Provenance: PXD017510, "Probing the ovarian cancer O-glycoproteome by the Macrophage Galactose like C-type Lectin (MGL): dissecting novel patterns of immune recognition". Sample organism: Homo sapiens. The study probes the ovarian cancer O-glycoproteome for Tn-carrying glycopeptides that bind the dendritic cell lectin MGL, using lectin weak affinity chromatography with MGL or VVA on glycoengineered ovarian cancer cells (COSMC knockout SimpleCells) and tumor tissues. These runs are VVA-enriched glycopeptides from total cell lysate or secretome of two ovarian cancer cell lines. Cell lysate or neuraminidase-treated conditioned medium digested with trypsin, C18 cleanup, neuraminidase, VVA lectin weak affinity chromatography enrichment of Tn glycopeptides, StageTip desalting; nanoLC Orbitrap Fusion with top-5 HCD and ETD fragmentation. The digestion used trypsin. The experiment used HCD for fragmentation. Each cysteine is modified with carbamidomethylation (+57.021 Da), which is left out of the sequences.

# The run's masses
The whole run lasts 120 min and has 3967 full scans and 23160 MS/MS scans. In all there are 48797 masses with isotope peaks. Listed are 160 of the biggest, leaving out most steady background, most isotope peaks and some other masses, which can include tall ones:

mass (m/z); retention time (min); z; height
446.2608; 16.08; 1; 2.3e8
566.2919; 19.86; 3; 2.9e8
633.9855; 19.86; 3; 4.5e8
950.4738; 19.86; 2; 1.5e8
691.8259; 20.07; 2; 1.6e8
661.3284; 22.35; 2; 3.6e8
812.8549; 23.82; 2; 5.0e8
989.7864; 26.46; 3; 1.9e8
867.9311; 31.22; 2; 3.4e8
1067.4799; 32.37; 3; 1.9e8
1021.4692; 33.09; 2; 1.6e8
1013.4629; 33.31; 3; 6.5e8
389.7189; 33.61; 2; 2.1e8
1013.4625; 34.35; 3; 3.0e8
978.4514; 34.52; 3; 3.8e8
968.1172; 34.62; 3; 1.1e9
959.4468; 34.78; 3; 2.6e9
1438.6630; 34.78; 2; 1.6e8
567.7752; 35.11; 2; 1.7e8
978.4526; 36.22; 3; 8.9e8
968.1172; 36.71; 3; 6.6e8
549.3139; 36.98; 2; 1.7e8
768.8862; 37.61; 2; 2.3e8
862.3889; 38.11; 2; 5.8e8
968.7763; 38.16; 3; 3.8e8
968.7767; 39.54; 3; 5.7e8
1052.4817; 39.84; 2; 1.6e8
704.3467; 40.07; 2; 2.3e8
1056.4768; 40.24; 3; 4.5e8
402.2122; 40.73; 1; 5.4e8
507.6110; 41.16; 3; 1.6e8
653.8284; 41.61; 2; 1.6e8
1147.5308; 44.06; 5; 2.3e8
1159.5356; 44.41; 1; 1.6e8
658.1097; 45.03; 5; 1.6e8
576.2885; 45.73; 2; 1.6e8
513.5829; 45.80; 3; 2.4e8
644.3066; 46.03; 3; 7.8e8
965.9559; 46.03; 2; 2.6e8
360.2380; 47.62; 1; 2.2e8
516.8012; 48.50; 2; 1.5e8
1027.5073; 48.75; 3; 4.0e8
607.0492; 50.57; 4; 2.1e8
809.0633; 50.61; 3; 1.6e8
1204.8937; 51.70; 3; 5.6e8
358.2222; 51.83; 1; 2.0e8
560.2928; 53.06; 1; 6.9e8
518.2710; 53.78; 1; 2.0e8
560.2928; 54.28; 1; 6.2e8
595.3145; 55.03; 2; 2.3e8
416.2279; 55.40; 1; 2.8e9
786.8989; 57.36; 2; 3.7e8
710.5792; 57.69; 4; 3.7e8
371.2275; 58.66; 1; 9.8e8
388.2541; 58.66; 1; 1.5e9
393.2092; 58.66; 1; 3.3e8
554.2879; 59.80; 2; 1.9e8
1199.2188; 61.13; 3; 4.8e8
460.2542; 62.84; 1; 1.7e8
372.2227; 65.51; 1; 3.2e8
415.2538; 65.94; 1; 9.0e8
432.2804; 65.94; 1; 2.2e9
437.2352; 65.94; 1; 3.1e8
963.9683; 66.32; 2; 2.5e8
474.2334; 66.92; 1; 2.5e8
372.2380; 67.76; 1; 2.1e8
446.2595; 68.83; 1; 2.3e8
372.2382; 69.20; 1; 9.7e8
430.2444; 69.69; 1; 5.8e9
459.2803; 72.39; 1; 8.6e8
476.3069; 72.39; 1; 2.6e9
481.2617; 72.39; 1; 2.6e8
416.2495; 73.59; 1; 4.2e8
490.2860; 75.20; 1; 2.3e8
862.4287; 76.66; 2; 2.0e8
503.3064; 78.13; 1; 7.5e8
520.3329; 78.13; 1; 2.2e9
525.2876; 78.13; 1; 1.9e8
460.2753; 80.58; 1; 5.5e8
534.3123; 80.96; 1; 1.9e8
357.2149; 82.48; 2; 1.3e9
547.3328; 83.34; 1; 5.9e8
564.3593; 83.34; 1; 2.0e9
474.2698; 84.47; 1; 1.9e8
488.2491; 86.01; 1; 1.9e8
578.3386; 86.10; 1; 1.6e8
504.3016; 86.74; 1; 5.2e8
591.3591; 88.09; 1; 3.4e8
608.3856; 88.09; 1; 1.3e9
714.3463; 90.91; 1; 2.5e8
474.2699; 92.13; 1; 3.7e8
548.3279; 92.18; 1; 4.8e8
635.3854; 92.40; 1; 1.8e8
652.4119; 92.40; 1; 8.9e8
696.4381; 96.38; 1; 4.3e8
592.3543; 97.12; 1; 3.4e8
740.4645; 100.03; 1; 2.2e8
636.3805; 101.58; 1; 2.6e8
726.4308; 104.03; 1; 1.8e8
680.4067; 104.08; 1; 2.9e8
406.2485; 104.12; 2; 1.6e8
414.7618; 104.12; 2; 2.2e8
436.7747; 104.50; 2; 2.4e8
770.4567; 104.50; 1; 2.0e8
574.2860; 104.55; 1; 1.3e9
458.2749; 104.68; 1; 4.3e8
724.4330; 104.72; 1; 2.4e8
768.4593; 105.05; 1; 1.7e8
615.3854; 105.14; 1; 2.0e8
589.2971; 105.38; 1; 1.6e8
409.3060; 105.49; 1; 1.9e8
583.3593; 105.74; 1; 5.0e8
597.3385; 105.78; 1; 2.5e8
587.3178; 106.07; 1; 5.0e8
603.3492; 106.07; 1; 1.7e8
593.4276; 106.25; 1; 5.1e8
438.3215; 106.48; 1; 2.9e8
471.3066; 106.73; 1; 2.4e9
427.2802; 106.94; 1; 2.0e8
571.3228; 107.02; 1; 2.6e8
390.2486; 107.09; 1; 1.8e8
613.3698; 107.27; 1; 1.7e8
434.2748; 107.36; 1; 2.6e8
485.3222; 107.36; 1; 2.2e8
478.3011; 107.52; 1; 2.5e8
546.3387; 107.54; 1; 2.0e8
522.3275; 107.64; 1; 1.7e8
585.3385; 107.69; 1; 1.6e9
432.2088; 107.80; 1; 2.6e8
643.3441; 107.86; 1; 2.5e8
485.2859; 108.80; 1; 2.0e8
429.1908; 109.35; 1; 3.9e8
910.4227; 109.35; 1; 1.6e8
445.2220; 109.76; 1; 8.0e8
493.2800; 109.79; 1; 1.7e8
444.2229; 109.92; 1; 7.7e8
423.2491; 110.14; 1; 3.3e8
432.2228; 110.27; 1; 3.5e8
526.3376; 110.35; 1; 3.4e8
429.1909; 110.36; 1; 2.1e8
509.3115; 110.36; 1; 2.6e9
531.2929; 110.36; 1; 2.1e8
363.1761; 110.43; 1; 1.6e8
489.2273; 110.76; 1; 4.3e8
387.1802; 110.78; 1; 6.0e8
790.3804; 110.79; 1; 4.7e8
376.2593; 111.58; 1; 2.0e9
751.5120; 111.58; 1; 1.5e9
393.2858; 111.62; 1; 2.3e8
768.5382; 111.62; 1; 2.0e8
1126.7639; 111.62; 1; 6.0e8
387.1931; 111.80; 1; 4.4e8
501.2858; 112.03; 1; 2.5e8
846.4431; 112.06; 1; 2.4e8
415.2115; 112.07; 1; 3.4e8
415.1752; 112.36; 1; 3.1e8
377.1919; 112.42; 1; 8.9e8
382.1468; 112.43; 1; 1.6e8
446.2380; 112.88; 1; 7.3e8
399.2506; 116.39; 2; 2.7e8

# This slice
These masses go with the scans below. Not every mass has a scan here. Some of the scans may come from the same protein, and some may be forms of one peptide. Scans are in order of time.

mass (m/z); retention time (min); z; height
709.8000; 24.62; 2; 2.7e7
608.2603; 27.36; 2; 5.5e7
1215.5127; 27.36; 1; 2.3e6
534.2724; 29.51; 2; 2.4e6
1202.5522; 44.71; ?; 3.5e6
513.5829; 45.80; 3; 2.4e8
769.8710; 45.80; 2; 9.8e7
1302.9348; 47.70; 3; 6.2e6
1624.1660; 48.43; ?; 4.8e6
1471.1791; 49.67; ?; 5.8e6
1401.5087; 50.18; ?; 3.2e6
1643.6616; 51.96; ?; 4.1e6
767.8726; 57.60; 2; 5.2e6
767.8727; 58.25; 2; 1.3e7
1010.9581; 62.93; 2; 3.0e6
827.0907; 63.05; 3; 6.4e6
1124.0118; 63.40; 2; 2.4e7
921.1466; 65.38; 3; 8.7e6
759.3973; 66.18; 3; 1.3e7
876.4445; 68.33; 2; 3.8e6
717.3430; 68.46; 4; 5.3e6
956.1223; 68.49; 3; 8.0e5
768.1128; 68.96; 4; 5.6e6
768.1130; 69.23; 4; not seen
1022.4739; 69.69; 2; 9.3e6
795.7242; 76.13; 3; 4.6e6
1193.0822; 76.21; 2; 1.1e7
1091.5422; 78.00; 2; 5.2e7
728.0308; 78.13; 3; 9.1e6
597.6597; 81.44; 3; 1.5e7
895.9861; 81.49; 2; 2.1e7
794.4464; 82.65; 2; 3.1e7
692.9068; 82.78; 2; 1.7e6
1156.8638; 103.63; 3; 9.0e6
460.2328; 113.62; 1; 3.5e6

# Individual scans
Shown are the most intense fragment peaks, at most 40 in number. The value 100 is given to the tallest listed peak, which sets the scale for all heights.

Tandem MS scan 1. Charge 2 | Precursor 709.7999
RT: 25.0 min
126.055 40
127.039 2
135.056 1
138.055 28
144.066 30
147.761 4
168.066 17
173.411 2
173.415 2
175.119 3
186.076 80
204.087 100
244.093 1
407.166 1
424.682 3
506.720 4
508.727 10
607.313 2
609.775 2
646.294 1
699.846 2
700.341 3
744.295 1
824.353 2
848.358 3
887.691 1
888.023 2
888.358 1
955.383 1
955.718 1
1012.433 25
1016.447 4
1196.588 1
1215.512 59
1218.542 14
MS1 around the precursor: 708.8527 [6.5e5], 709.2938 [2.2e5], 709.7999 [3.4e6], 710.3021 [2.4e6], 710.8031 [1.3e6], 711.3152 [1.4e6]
Explained peaks: no ion series assigned
Call: unassigned

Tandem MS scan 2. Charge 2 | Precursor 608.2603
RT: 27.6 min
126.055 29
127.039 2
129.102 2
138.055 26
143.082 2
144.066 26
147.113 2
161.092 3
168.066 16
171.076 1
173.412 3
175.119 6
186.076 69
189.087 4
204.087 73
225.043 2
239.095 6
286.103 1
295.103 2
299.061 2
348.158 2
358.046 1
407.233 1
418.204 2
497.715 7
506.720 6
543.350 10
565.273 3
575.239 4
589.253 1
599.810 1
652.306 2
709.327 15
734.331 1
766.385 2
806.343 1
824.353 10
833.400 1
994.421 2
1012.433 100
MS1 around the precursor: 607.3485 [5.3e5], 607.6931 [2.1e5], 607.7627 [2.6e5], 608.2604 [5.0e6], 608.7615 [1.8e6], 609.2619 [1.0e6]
Explained peaks:
mz,ion
138.06,HexNAc fragment oxonium
144.07,HexNAc fragment oxonium
161.09,a2
168.07,HexNAc-2H2O oxonium
171.08,b2-H2O
175.12,y1
186.08,HexNAc-H2O oxonium
189.09,b2
204.09,HexNAc oxonium
286.10,b3-H2O
418.20,y3
506.72,Y0^2+
565.27,y4
652.31,y5
709.33,y6
806.34,y7-H2O
824.35,y7
1012.43,Y0
Call: STDGSFQDR and O-linked sugar of composition HexNAc1 (+203.079 Da), position not fixed by the fragments
Estimated probability: 90%

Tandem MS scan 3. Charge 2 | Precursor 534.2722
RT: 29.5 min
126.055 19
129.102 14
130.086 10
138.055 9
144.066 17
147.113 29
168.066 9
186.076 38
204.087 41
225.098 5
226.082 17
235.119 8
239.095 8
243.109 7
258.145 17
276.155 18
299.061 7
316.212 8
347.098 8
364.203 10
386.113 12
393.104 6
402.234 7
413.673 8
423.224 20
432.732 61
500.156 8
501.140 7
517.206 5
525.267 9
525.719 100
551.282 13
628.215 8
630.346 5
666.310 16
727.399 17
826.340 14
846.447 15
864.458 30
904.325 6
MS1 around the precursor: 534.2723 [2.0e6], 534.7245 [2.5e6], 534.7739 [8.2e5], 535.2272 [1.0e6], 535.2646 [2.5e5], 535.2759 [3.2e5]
Explained peaks:
mz,ion
129.10,y1-H2O
130.09,y1-NH3
138.06,HexNAc fragment oxonium
144.07,HexNAc fragment oxonium
147.11,y1
168.07,HexNAc-2H2O oxonium
186.08,HexNAc-H2O oxonium
204.09,HexNAc oxonium
235.12,b2
364.20,y7^2+
402.23,y4
423.22,int(PEVP)
432.73,Y0^2+
630.35,y6
727.40,y7
864.46,Y0
Call: HPEVPS[+203.0794]AK
Estimated probability: 90%

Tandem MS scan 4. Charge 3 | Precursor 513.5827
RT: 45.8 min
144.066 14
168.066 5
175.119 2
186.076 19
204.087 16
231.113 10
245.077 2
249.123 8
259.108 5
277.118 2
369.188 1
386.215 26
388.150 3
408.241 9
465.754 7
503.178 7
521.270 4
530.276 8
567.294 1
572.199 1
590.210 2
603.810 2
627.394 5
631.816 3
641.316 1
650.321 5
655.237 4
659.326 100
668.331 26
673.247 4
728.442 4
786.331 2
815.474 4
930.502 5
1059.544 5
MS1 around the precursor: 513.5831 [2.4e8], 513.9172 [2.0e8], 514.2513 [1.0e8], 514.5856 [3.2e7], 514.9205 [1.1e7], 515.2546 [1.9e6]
Explained peaks: no ion series assigned
Call: unassigned

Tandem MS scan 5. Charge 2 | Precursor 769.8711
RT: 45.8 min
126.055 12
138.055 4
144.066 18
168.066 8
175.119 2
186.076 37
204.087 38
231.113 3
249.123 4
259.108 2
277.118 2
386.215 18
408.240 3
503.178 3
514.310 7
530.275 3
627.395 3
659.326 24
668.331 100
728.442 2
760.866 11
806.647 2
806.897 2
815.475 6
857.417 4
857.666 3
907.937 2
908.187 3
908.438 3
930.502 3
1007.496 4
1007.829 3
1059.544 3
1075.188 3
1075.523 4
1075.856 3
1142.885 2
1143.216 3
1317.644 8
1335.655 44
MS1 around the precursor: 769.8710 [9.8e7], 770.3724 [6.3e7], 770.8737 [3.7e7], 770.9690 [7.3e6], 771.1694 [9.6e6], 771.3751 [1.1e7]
Explained peaks: no ion series assigned
Call: no peptide assigned

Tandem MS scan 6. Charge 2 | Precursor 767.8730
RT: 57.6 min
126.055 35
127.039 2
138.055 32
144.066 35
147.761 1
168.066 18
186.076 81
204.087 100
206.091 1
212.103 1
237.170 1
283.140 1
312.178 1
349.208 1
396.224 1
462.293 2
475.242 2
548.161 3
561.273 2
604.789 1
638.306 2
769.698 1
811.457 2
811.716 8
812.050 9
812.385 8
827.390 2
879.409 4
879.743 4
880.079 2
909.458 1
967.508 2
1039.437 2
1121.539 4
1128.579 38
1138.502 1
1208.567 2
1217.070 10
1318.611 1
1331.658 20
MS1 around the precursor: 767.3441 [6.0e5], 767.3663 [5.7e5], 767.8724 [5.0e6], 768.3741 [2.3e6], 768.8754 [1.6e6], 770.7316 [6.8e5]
Explained peaks: no ion series assigned
Call: no peptide assigned

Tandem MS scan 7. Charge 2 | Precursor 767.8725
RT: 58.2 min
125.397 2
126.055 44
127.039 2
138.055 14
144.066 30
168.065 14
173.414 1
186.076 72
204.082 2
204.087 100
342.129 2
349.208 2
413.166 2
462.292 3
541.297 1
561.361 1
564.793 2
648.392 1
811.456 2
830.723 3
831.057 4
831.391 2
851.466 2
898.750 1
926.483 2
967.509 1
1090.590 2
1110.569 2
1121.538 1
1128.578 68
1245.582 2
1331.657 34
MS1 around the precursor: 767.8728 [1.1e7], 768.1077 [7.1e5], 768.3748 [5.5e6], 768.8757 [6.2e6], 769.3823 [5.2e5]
Explained peaks:
mz,ion
138.06,HexNAc fragment oxonium
144.07,HexNAc fragment oxonium
168.07,HexNAc-2H2O oxonium
186.08,HexNAc-H2O oxonium
204.09,HexNAc oxonium
349.21,y3
462.29,y4
561.36,y5
564.79,Y0^2+
648.39,y6
811.46,y7
926.48,y8
1128.58,Y0
1331.66,Y1
Call: TTDYSVLTTK and O-linked sugar of composition HexNAc2 (+406.159 Da), position not fixed by the fragments
Estimated probability: 90%

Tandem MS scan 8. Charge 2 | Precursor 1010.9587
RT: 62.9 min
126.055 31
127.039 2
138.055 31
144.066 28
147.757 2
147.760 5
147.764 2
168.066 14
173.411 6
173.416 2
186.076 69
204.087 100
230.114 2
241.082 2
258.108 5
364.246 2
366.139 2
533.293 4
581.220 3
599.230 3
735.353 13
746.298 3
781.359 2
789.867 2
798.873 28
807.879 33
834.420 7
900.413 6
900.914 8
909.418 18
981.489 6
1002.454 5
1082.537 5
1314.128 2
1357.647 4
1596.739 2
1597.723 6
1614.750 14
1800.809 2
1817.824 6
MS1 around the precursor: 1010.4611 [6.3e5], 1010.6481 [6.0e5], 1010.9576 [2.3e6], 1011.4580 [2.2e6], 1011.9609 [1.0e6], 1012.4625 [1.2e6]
Explained peaks:
mz,ion
230.11,a2
241.08,b2-NH3
258.11,b2
533.29,y5
735.35,y7
834.42,y8
981.49,y9
1082.54,y10
Call: QESS[+203.0794]T[+203.0794]TFVSDGSLEK
Estimated probability: 15%
Next best: QES[+203.0794]ST[+203.0794]TFVSDGSLEK, probability 15%; QES[+203.0794]S[+203.0794]TTFVSDGSLEK, probability 10%

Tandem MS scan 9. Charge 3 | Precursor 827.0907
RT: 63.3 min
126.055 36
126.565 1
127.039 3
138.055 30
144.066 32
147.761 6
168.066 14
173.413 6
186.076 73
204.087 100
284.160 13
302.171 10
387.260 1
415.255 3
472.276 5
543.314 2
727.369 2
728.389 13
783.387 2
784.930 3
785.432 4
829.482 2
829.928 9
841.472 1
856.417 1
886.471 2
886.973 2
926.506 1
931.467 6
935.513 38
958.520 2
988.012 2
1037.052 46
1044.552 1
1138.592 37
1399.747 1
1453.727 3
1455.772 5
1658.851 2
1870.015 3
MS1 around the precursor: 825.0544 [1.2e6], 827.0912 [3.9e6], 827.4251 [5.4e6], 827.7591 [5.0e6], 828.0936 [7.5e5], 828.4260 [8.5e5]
Explained peaks:
mz,ion
138.06,HexNAc fragment oxonium
144.07,HexNAc fragment oxonium
168.07,HexNAc-2H2O oxonium
186.08,HexNAc-H2O oxonium
204.09,HexNAc oxonium
284.16,b3-H2O
302.17,b3
387.26,a4
415.26,b4
472.28,y4
543.31,y5
728.39,y14^2+
784.93,y15^2+
785.43,y15^2+ M+1
829.48,y8
841.47,y16^2+
935.51,Y0^2+
958.52,y9
1037.05,Y1^2+
1455.77,y14
1870.02,Y0
Call: STILPTAEVEGTKAPVEK plus O-linked sugar of composition HexNAc3 (+609.238 Da), site not determined
Estimated probability: 90%

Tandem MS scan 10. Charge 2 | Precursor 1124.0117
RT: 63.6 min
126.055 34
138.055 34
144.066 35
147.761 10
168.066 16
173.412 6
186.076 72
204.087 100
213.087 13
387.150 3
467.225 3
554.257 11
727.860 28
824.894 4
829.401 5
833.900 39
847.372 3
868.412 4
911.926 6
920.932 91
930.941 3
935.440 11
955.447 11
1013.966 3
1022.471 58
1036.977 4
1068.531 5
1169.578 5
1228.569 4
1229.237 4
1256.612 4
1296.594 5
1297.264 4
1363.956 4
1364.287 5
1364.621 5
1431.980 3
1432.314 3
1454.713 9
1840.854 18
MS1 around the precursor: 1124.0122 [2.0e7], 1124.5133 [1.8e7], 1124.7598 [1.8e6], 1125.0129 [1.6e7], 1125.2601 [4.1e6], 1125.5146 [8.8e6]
Explained peaks:
mz,ion
138.06,HexNAc fragment oxonium
144.07,HexNAc fragment oxonium
168.07,HexNAc-2H2O oxonium
186.08,HexNAc-H2O oxonium
204.09,HexNAc oxonium
213.09,int(PD)
387.15,b4
467.23,y3
554.26,y4
727.86,y13^2+
824.89,y15-H2O^2+
833.90,y15^2+
868.41,y7
920.93,Y0^2+
955.45,y8
1022.47,Y1^2+
1068.53,y9
1169.58,y10
1256.61,y11
1454.71,y13
1840.85,Y0
Call: SSPDPTSTLSNTVSYER, carrying O-linked sugar of composition HexNAc2 (+406.159 Da) at an undetermined site
Estimated probability: 90%

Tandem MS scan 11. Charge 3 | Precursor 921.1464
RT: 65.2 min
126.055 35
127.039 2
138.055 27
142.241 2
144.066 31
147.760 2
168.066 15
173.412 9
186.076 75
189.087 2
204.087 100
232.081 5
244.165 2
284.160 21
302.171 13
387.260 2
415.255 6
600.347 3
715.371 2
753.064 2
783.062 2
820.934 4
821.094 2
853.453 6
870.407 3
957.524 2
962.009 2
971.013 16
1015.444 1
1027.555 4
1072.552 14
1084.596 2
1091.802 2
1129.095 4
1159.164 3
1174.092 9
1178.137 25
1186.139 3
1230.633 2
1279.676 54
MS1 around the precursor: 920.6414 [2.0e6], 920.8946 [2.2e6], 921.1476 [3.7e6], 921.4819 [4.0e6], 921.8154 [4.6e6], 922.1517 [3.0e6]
Explained peaks: no ion series assigned
Call: unidentified

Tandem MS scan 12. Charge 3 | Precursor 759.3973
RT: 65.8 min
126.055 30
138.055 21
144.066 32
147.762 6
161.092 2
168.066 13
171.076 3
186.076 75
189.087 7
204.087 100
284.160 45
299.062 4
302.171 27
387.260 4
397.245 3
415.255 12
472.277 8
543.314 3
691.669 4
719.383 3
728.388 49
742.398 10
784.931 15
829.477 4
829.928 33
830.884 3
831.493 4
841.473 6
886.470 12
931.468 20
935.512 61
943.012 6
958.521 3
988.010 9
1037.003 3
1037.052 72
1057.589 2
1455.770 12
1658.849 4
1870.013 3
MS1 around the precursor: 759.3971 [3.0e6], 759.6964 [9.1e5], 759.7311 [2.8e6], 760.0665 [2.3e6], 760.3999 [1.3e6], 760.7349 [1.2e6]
Explained peaks:
mz,ion
138.06,HexNAc fragment oxonium
144.07,HexNAc fragment oxonium
161.09,a2
168.07,HexNAc-2H2O oxonium
171.08,b2-H2O
186.08,HexNAc-H2O oxonium
189.09,b2
204.09,HexNAc oxonium
284.16,b3-H2O
302.17,b3
387.26,a4
397.25,b4-H2O
415.26,b4
472.28,y4
543.31,y5
719.38,y14-H2O^2+
728.39,y14^2+
784.93,y15^2+
829.48,y8
841.47,y16^2+
935.51,Y0^2+
958.52,y9
1037.05,Y1^2+
1057.59,y10
1455.77,y14
1870.01,Y0
Call: STILPTAEVEGTKAPVEK, carrying O-linked sugar of composition HexNAc2 (+406.159 Da) at an undetermined site
Estimated probability: 90%

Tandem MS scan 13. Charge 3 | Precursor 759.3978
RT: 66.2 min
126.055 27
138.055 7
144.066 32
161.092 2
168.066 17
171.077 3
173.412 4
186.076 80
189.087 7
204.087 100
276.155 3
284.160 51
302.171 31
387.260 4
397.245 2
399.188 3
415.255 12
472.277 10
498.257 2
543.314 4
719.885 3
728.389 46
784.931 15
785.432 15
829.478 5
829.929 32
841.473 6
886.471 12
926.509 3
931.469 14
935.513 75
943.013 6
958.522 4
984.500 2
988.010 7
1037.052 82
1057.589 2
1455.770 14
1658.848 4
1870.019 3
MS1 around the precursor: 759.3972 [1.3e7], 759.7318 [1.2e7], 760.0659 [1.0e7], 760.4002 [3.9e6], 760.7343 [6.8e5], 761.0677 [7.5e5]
Explained peaks:
mz,ion
138.06,HexNAc fragment oxonium
144.07,HexNAc fragment oxonium
161.09,a2
168.07,HexNAc-2H2O oxonium
171.08,b2-H2O
186.08,HexNAc-H2O oxonium
189.09,b2
204.09,HexNAc oxonium
276.16,y2
284.16,b3-H2O
302.17,b3
387.26,a4
397.25,b4-H2O
399.19,int(PTAE)
415.26,b4
472.28,y4
498.26,int(PTAEV)
543.31,y5
728.39,y14^2+
784.93,y15^2+
785.43,y15^2+ M+1
829.48,y8
841.47,y16^2+
935.51,Y0^2+
958.52,y9
1037.05,Y1^2+
1057.59,y10
1455.77,y14
1870.02,Y0
Call: STILPTAEVEGTKAPVEK with O-linked sugar of composition HexNAc2 (+406.159 Da); the site is not settled
Estimated probability: 90%

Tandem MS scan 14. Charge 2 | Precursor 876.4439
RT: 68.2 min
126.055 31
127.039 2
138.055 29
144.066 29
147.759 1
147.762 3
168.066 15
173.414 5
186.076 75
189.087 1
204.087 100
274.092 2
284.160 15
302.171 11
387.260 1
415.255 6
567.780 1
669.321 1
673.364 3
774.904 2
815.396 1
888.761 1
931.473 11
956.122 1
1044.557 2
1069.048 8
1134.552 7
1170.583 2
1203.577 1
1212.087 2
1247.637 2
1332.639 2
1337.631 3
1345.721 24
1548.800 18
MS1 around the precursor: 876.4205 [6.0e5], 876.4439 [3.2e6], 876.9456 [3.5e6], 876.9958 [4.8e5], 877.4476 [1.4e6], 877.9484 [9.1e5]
Explained peaks: no ion series assigned
Call: no reliable match

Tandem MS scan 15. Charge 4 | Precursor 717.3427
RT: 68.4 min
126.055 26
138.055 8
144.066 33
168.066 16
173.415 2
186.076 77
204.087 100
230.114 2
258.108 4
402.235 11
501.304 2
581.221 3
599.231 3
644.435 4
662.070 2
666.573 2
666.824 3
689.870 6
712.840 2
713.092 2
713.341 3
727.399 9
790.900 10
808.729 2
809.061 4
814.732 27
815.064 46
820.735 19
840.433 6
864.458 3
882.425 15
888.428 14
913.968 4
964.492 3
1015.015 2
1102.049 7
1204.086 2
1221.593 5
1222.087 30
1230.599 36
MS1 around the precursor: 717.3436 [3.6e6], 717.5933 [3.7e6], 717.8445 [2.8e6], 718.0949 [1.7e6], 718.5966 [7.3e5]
Explained peaks:
mz,ion
138.06,HexNAc fragment oxonium
144.07,HexNAc fragment oxonium
168.07,HexNAc-2H2O oxonium
186.08,HexNAc-H2O oxonium
204.09,HexNAc oxonium
230.11,a2
258.11,b2
402.24,y4
501.30,y5
666.57,Y1^4+
666.82,Y1^4+ M+1
689.87,y13^2+
727.40,y7
790.90,y15^2+
820.74,Y0^3+
840.43,y16^2+
864.46,y8
888.43,Y1^3+
913.97,y17^2+
964.49,y18^2+
1015.02,y19^2+
1102.05,y21^2+
1230.60,Y0^2+
Call: QESSTTFVSDGSLEKHPEVPSAK with O-linked sugar of composition HexNAc2 (+406.159 Da); the site is not settled
Estimated probability: 90%

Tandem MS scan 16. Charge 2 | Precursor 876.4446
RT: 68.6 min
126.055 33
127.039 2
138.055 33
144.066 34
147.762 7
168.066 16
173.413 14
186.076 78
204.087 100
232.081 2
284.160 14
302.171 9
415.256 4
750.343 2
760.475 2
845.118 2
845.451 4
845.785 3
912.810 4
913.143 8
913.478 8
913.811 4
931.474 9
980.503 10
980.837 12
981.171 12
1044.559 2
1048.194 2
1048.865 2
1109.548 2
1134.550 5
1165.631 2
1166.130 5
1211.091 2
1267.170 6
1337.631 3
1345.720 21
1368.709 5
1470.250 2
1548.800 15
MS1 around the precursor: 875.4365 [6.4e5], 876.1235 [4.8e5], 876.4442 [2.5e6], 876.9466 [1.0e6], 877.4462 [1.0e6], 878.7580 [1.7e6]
Explained peaks: no ion series assigned
Call: no reliable match

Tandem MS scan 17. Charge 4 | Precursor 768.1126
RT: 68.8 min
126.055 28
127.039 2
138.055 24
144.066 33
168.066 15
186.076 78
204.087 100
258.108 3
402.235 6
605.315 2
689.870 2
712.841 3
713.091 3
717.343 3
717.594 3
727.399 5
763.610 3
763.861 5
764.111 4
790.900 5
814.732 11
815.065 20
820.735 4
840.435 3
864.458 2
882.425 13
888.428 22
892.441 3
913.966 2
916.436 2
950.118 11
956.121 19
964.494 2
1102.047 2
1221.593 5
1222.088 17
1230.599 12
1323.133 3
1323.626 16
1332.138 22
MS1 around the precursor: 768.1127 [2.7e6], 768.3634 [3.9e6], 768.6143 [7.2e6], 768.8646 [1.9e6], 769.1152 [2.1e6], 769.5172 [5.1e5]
Explained peaks:
mz,ion
138.06,HexNAc fragment oxonium
144.07,HexNAc fragment oxonium
168.07,HexNAc-2H2O oxonium
186.08,HexNAc-H2O oxonium
204.09,HexNAc oxonium
258.11,b2
402.24,y4
689.87,y13^2+
727.40,y7
790.90,y15^2+
820.74,Y0^3+
840.44,y16^2+
864.46,y8
888.43,Y1^3+
913.97,y17^2+
964.49,y18^2+
1102.05,y21^2+
1230.60,Y0^2+
1332.14,Y1^2+
Call: QESSTTFVSDGSLEKHPEVPSAK with O-linked sugar of composition HexNAc3 (+609.238 Da); the site is not settled
Estimated probability: 90%

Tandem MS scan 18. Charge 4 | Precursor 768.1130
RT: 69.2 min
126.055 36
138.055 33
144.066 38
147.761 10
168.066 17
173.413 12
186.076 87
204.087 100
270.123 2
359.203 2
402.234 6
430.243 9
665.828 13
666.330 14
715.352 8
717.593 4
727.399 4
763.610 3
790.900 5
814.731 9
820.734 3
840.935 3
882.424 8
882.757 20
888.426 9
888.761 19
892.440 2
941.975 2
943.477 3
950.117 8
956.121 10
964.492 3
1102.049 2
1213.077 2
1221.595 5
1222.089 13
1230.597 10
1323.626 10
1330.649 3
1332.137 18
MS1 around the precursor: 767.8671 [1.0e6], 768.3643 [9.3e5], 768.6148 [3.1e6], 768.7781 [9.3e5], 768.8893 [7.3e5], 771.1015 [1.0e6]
Explained peaks: no ion series assigned
Call: unknown

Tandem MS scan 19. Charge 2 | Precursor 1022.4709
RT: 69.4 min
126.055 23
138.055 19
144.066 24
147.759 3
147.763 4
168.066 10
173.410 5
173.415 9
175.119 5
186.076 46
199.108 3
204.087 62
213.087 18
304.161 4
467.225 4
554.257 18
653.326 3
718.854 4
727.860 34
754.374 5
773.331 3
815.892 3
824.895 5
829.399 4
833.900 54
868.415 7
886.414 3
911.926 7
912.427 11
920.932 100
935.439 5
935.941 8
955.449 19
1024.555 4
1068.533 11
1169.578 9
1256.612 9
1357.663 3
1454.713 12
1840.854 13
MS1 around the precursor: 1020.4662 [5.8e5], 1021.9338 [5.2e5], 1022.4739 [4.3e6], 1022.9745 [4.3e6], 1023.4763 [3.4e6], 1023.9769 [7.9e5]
Explained peaks:
mz,ion
138.06,HexNAc fragment oxonium
144.07,HexNAc fragment oxonium
168.07,HexNAc-2H2O oxonium
175.12,y1
186.08,HexNAc-H2O oxonium
199.11,int(PT)
204.09,HexNAc oxonium
213.09,int(PD)
304.16,y2
467.23,y3
554.26,y4
653.33,y5
718.85,y13-H2O^2+
727.86,y13^2+
754.37,y6
773.33,b8
824.90,y15-H2O^2+
833.90,y15^2+
868.42,y7
886.41,b9
920.93,Y0^2+
955.45,y8
1068.53,y9
1169.58,y10
1256.61,y11
1357.66,y12
1454.71,y13
1840.85,Y0
Call: SSPDPTSTLSNTVSYER plus O-linked sugar of composition HexNAc1 (+203.079 Da), site not determined
Estimated probability: 90%

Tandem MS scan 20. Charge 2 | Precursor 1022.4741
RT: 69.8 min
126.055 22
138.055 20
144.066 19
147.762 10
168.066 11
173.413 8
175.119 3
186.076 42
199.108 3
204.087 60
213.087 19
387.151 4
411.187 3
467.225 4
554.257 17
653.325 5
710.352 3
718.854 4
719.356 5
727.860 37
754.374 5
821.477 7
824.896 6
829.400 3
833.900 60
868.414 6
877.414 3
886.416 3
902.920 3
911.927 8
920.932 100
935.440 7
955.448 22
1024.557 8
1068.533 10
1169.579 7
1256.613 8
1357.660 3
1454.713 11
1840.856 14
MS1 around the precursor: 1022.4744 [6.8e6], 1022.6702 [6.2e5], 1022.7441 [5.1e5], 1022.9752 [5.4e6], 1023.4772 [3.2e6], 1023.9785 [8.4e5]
Explained peaks:
mz,ion
138.06,HexNAc fragment oxonium
144.07,HexNAc fragment oxonium
168.07,HexNAc-2H2O oxonium
175.12,y1
186.08,HexNAc-H2O oxonium
199.11,int(PT)
204.09,HexNAc oxonium
213.09,int(PD)
387.15,b4
411.19,int(PDPT)
467.23,y3
554.26,y4
653.33,y5
718.85,y13-H2O^2+
719.36,y13-H2O^2+ M+1
727.86,y13^2+
754.37,y6
824.90,y15-H2O^2+
833.90,y15^2+
868.41,y7
877.41,y16^2+
886.42,b9
920.93,Y0^2+
955.45,y8
1068.53,y9
1169.58,y10
1256.61,y11
1357.66,y12
1454.71,y13
1840.86,Y0
Call: SSPDPTSTLSNTVSYER + O-linked sugar of composition HexNAc1 (+203.079 Da) (site open)
Estimated probability: 90%

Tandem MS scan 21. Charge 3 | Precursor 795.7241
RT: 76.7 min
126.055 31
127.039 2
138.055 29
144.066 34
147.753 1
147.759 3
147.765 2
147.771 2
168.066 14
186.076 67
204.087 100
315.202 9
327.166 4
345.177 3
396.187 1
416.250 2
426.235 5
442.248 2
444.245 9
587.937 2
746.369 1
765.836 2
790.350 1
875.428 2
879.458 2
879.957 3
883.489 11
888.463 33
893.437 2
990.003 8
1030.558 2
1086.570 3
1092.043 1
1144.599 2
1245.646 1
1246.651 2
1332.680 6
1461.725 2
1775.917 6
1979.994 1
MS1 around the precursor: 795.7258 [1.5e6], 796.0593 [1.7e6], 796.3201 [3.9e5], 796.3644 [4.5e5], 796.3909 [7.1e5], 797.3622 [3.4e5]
Explained peaks:
mz,ion
138.06,HexNAc fragment oxonium
144.07,HexNAc fragment oxonium
168.07,HexNAc-2H2O oxonium
186.08,HexNAc-H2O oxonium
204.09,HexNAc oxonium
315.20,y3
327.17,b4-H2O
345.18,b4
416.25,a5
426.24,b5-H2O
442.25,y8^2+
444.25,b5
746.37,b8
875.43,b9-H2O
883.49,y8
888.46,Y0^2+
893.44,b9
990.00,Y1^2+
1030.56,y9
1144.60,y10
1245.65,y11
1246.65,y11 M+1
1332.68,b13
1461.73,b14
1775.92,Y0
Call: VSGTVSTNFPQTIEPAK with O-linked sugar of composition HexNAc3 (+609.238 Da) (unlocalised)
Estimated probability: 90%

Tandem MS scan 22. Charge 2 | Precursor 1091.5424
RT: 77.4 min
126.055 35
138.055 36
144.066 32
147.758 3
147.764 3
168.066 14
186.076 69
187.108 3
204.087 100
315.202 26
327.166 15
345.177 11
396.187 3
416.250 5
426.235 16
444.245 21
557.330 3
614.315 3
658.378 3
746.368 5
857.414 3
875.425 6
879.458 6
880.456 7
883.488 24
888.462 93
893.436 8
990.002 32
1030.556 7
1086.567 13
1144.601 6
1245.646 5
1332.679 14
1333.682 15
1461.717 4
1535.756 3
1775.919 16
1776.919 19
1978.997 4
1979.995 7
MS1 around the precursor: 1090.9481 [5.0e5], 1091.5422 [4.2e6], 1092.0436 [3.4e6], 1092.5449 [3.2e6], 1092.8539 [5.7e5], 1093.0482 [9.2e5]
Explained peaks: no ion series assigned
Call: unknown

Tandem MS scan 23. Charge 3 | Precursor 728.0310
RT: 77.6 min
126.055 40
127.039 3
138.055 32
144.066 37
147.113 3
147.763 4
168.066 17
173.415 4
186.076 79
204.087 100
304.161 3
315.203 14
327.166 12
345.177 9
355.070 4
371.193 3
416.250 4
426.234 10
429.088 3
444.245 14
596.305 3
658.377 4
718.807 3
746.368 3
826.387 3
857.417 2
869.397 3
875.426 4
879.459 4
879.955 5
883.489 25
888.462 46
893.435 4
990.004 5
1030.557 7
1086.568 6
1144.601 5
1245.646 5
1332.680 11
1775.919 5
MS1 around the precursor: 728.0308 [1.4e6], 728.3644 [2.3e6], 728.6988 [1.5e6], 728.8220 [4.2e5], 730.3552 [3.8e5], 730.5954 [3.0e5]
Explained peaks:
mz,ion
138.06,HexNAc fragment oxonium
144.07,HexNAc fragment oxonium
147.11,y1
168.07,HexNAc-2H2O oxonium
186.08,HexNAc-H2O oxonium
204.09,HexNAc oxonium
315.20,y3
327.17,b4-H2O
345.18,b4
416.25,a5
426.23,b5-H2O
444.25,b5
658.38,y6
746.37,b8
875.43,b9-H2O
883.49,y8
888.46,Y0^2+
893.44,b9
990.00,Y1^2+
1030.56,y9
1144.60,y10
1245.65,y11
1332.68,b13
1775.92,Y0
Call: VSGTVSTNFPQTIEPAK and O-linked sugar of composition HexNAc2 (+406.159 Da), position not fixed by the fragments
Estimated probability: 90%

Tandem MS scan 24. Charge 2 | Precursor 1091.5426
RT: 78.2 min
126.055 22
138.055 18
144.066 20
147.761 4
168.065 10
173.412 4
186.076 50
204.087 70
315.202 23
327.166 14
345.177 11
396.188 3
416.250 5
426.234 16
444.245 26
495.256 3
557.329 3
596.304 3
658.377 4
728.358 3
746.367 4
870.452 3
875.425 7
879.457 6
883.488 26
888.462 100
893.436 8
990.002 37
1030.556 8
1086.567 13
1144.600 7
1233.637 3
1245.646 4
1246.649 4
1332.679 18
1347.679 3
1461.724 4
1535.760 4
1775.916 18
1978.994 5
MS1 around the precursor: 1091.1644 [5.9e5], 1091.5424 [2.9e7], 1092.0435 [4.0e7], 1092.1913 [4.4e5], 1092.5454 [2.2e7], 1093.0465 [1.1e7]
Explained peaks:
mz,ion
138.06,HexNAc fragment oxonium
144.07,HexNAc fragment oxonium
168.07,HexNAc-2H2O oxonium
186.08,HexNAc-H2O oxonium
204.09,HexNAc oxonium
315.20,y3
327.17,b4-H2O
345.18,b4
416.25,a5
426.23,b5-H2O
444.25,b5
557.33,y5
658.38,y6
728.36,b8-H2O
746.37,b8
875.43,b9-H2O
883.49,y8
888.46,Y0^2+
893.44,b9
990.00,Y1^2+
1030.56,y9
1144.60,y10
1245.65,y11
1246.65,y11 M+1
1332.68,b13
1461.72,b14
1775.92,Y0
1978.99,Y1
Call: VSGTVSTNFPQTIEPAK + O-linked sugar of composition HexNAc2 (+406.159 Da) (site open)
Estimated probability: 90%

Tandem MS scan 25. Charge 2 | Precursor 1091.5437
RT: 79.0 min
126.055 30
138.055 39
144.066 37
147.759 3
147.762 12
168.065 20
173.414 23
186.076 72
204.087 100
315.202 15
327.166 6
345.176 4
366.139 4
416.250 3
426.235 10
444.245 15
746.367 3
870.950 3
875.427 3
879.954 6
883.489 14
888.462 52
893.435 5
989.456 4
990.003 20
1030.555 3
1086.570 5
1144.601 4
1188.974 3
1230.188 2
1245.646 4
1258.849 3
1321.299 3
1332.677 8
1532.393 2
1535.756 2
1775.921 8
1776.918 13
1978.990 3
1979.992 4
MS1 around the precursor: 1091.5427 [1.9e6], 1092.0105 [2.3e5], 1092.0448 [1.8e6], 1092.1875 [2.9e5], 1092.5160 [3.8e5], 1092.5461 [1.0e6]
Explained peaks:
mz,ion
315.20,y3
426.24,y4-H2O
444.25,y4
883.49,y8
1030.56,y9
1144.60,y10
1245.65,y11
1332.68,y12
Call: VS[+203.0794]GT[+203.0794]VSTNFPQTIEPAK
Estimated probability: 20%
Next best: VSGTVS[+203.0794]T[+203.0794]NFPQTIEPAK, probability 10%

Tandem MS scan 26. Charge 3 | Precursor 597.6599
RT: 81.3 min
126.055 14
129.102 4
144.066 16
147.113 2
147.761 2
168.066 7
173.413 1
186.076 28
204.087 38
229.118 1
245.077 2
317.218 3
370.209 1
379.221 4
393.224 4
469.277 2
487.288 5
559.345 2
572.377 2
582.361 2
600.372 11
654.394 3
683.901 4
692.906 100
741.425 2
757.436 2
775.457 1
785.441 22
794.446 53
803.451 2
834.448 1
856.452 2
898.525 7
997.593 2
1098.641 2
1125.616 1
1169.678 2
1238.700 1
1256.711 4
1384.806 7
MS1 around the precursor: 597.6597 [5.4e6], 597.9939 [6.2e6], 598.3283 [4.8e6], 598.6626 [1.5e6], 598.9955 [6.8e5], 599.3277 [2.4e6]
Explained peaks: no ion series assigned
Call: unidentified

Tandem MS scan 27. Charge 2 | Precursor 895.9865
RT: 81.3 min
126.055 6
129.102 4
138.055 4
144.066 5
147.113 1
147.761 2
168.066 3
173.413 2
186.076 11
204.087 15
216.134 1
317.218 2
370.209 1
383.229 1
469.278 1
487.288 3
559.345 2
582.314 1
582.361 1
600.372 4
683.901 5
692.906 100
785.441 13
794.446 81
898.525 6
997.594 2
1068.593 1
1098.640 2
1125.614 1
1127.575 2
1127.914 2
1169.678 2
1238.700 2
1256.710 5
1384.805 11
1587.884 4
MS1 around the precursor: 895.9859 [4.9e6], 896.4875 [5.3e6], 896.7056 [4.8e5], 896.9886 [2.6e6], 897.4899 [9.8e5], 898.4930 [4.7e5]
Explained peaks: no ion series assigned
Call: unidentified

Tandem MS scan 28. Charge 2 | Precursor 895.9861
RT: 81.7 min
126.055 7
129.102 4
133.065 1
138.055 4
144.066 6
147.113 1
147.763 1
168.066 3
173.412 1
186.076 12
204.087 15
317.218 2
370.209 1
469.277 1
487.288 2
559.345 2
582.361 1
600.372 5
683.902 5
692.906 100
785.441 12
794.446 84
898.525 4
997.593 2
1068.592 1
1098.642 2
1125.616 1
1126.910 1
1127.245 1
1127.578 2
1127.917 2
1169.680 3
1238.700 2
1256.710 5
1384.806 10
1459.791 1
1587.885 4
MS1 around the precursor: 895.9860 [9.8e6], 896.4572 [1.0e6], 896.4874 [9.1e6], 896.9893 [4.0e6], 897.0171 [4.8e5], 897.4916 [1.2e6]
Explained peaks: no ion series assigned
Call: no confident match

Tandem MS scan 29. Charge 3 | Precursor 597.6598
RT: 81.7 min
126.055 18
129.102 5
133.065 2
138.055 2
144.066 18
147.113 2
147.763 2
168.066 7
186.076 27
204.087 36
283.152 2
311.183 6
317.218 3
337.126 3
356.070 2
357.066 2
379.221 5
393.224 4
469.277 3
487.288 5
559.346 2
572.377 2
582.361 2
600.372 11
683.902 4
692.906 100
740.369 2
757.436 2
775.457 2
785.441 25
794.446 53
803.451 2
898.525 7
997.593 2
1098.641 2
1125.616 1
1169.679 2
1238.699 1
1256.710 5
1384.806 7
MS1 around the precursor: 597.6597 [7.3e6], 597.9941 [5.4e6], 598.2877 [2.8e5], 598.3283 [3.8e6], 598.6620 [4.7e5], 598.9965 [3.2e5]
Explained peaks: no ion series assigned
Call: not identified

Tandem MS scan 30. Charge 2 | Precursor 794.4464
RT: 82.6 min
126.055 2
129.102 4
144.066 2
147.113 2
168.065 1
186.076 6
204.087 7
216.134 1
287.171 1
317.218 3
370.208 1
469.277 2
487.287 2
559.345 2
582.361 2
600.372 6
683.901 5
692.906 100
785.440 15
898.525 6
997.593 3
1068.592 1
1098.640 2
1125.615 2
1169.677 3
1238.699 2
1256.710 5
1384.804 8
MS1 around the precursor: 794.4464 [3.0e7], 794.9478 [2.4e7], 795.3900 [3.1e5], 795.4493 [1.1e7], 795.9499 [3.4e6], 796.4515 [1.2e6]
Explained peaks: no ion series assigned
Call: unknown

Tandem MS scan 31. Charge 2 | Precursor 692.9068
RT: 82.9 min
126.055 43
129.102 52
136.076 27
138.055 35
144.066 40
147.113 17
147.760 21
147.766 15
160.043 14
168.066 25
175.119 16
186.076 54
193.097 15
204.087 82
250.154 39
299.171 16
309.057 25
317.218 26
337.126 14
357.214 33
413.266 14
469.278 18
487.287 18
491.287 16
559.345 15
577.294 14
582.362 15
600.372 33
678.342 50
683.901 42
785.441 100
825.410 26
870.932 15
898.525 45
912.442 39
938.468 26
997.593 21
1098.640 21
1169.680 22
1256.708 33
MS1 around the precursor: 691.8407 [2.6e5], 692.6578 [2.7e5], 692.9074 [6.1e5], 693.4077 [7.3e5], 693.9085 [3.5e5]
Explained peaks:
mz,ion
129.10,y1-H2O
147.11,y1
317.22,y3
469.28,b5-H2O
487.29,b5
559.35,y5
582.36,b6-H2O
600.37,b6
683.90,precursor-H2O^2+
785.44,y7
898.53,y8
997.59,y9
1098.64,y10
1169.68,y11
1256.71,y12
Call: KSATVIPEIEGIK
Estimated probability: 99%

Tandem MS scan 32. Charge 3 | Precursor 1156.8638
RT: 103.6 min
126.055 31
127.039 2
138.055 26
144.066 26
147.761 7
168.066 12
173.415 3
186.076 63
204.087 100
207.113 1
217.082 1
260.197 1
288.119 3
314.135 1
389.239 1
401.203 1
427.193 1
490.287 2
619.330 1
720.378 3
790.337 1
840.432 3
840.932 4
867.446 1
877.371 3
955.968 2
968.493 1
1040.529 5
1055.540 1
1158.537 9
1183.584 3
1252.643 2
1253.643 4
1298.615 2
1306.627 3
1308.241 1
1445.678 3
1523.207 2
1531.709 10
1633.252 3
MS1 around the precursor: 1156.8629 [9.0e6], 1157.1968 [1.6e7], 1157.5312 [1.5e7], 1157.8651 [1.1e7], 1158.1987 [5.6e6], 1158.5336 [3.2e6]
Explained peaks:
mz,ion
138.06,HexNAc fragment oxonium
144.07,HexNAc fragment oxonium
168.07,HexNAc-2H2O oxonium
186.08,HexNAc-H2O oxonium
204.09,HexNAc oxonium
207.11,a2
217.08,int(ES)
260.20,y2
314.14,int(ESP)
389.24,y3
427.19,int(SPQN)
490.29,y4
619.33,y5
720.38,y6
790.34,b7
867.45,y7
877.37,b8
968.49,y8
1183.58,y10
1298.62,y11
1306.63,y23^2+
1445.68,y12
1531.71,Y0^2+
1633.25,Y1^2+
Call: SFESPQNSPATEQTIFDSQTFTETELK + O-linked sugar of composition HexNAc2 (+406.159 Da) (site open)
Estimated probability: 90%

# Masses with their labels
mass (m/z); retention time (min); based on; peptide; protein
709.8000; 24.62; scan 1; unassigned; -
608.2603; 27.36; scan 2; STDGSFQDR and O-linked sugar of composition HexNAc1 (+203.079 Da), position not fixed by the fragments; VCAN
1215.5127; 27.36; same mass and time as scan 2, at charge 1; STDGSFQDR with O-linked sugar of composition HexNAc1 (+203.079 Da) (unlocalised); VCAN
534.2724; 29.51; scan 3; HPEVPS[+203.0794]AK; VCAN
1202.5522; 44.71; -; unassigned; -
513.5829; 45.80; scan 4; unassigned; -
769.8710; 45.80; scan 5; unassigned; -
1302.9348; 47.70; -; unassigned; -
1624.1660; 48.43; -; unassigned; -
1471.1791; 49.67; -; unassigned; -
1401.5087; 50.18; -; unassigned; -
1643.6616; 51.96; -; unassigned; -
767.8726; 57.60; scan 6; unassigned; -
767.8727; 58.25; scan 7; TTDYSVLTTK plus O-linked sugar of composition HexNAc2 (+406.159 Da), site not determined; VCAN
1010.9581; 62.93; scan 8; QESS[+203.0794]T[+203.0794]TFVSDGSLEK (only a guess); VCAN, if the peptide is right
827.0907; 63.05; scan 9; STILPTAEVEGTKAPVEK plus O-linked sugar of composition HexNAc3 (+609.238 Da), site not determined; VCAN
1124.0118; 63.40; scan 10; SSPDPTSTLSNTVSYER with O-linked sugar of composition HexNAc2 (+406.159 Da) (unlocalised); VCAN
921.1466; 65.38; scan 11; unassigned; -
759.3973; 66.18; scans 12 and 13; STILPTAEVEGTKAPVEK + O-linked sugar of composition HexNAc2 (+406.159 Da) (site open); VCAN
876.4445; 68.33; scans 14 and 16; unassigned; -
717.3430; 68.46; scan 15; QESSTTFVSDGSLEKHPEVPSAK with O-linked sugar of composition HexNAc2 (+406.159 Da); the site is not settled; VCAN
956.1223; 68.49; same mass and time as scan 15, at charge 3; QESSTTFVSDGSLEKHPEVPSAK with O-linked sugar of composition HexNAc2 (+406.159 Da); the site is not settled; VCAN
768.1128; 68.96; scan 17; QESSTTFVSDGSLEKHPEVPSAK with O-linked sugar of composition HexNAc3 (+609.238 Da) (unlocalised); VCAN
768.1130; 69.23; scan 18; unassigned; -
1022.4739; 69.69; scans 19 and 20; SSPDPTSTLSNTVSYER and O-linked sugar of composition HexNAc1 (+203.079 Da), position not fixed by the fragments; VCAN
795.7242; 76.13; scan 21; VSGTVSTNFPQTIEPAK + O-linked sugar of composition HexNAc3 (+609.238 Da) (site open); VCAN
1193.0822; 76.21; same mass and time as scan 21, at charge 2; VSGTVSTNFPQTIEPAK plus O-linked sugar of composition HexNAc3 (+609.238 Da), site not determined; VCAN
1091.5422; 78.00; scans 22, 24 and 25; VSGTVSTNFPQTIEPAK, carrying O-linked sugar of composition HexNAc2 (+406.159 Da) at an undetermined site; VCAN
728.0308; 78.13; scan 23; VSGTVSTNFPQTIEPAK + O-linked sugar of composition HexNAc2 (+406.159 Da) (site open); VCAN
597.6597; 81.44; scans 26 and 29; unassigned; -
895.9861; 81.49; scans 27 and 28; unassigned; -
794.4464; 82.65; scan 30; unassigned; -
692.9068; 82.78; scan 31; KSATVIPEIEGIK; VCAN
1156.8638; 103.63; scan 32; SFESPQNSPATEQTIFDSQTFTETELK, carrying O-linked sugar of composition HexNAc2 (+406.159 Da) at an undetermined site; VCAN
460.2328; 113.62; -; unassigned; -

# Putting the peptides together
- Scans 2, 3, 7, 9, 10, 12, 13, 15, 17, 19, 20, 21, 23, 24, 31 and 32: 9 peptides of Versican core protein (VCAN, P13611). These scans cover residues 2058-2075, 2080-2096, 2125-2161, 2453-2475, 2498-2523 and 2698-2710 of its 3396 residues. Scans 8 and 25 may belong here too.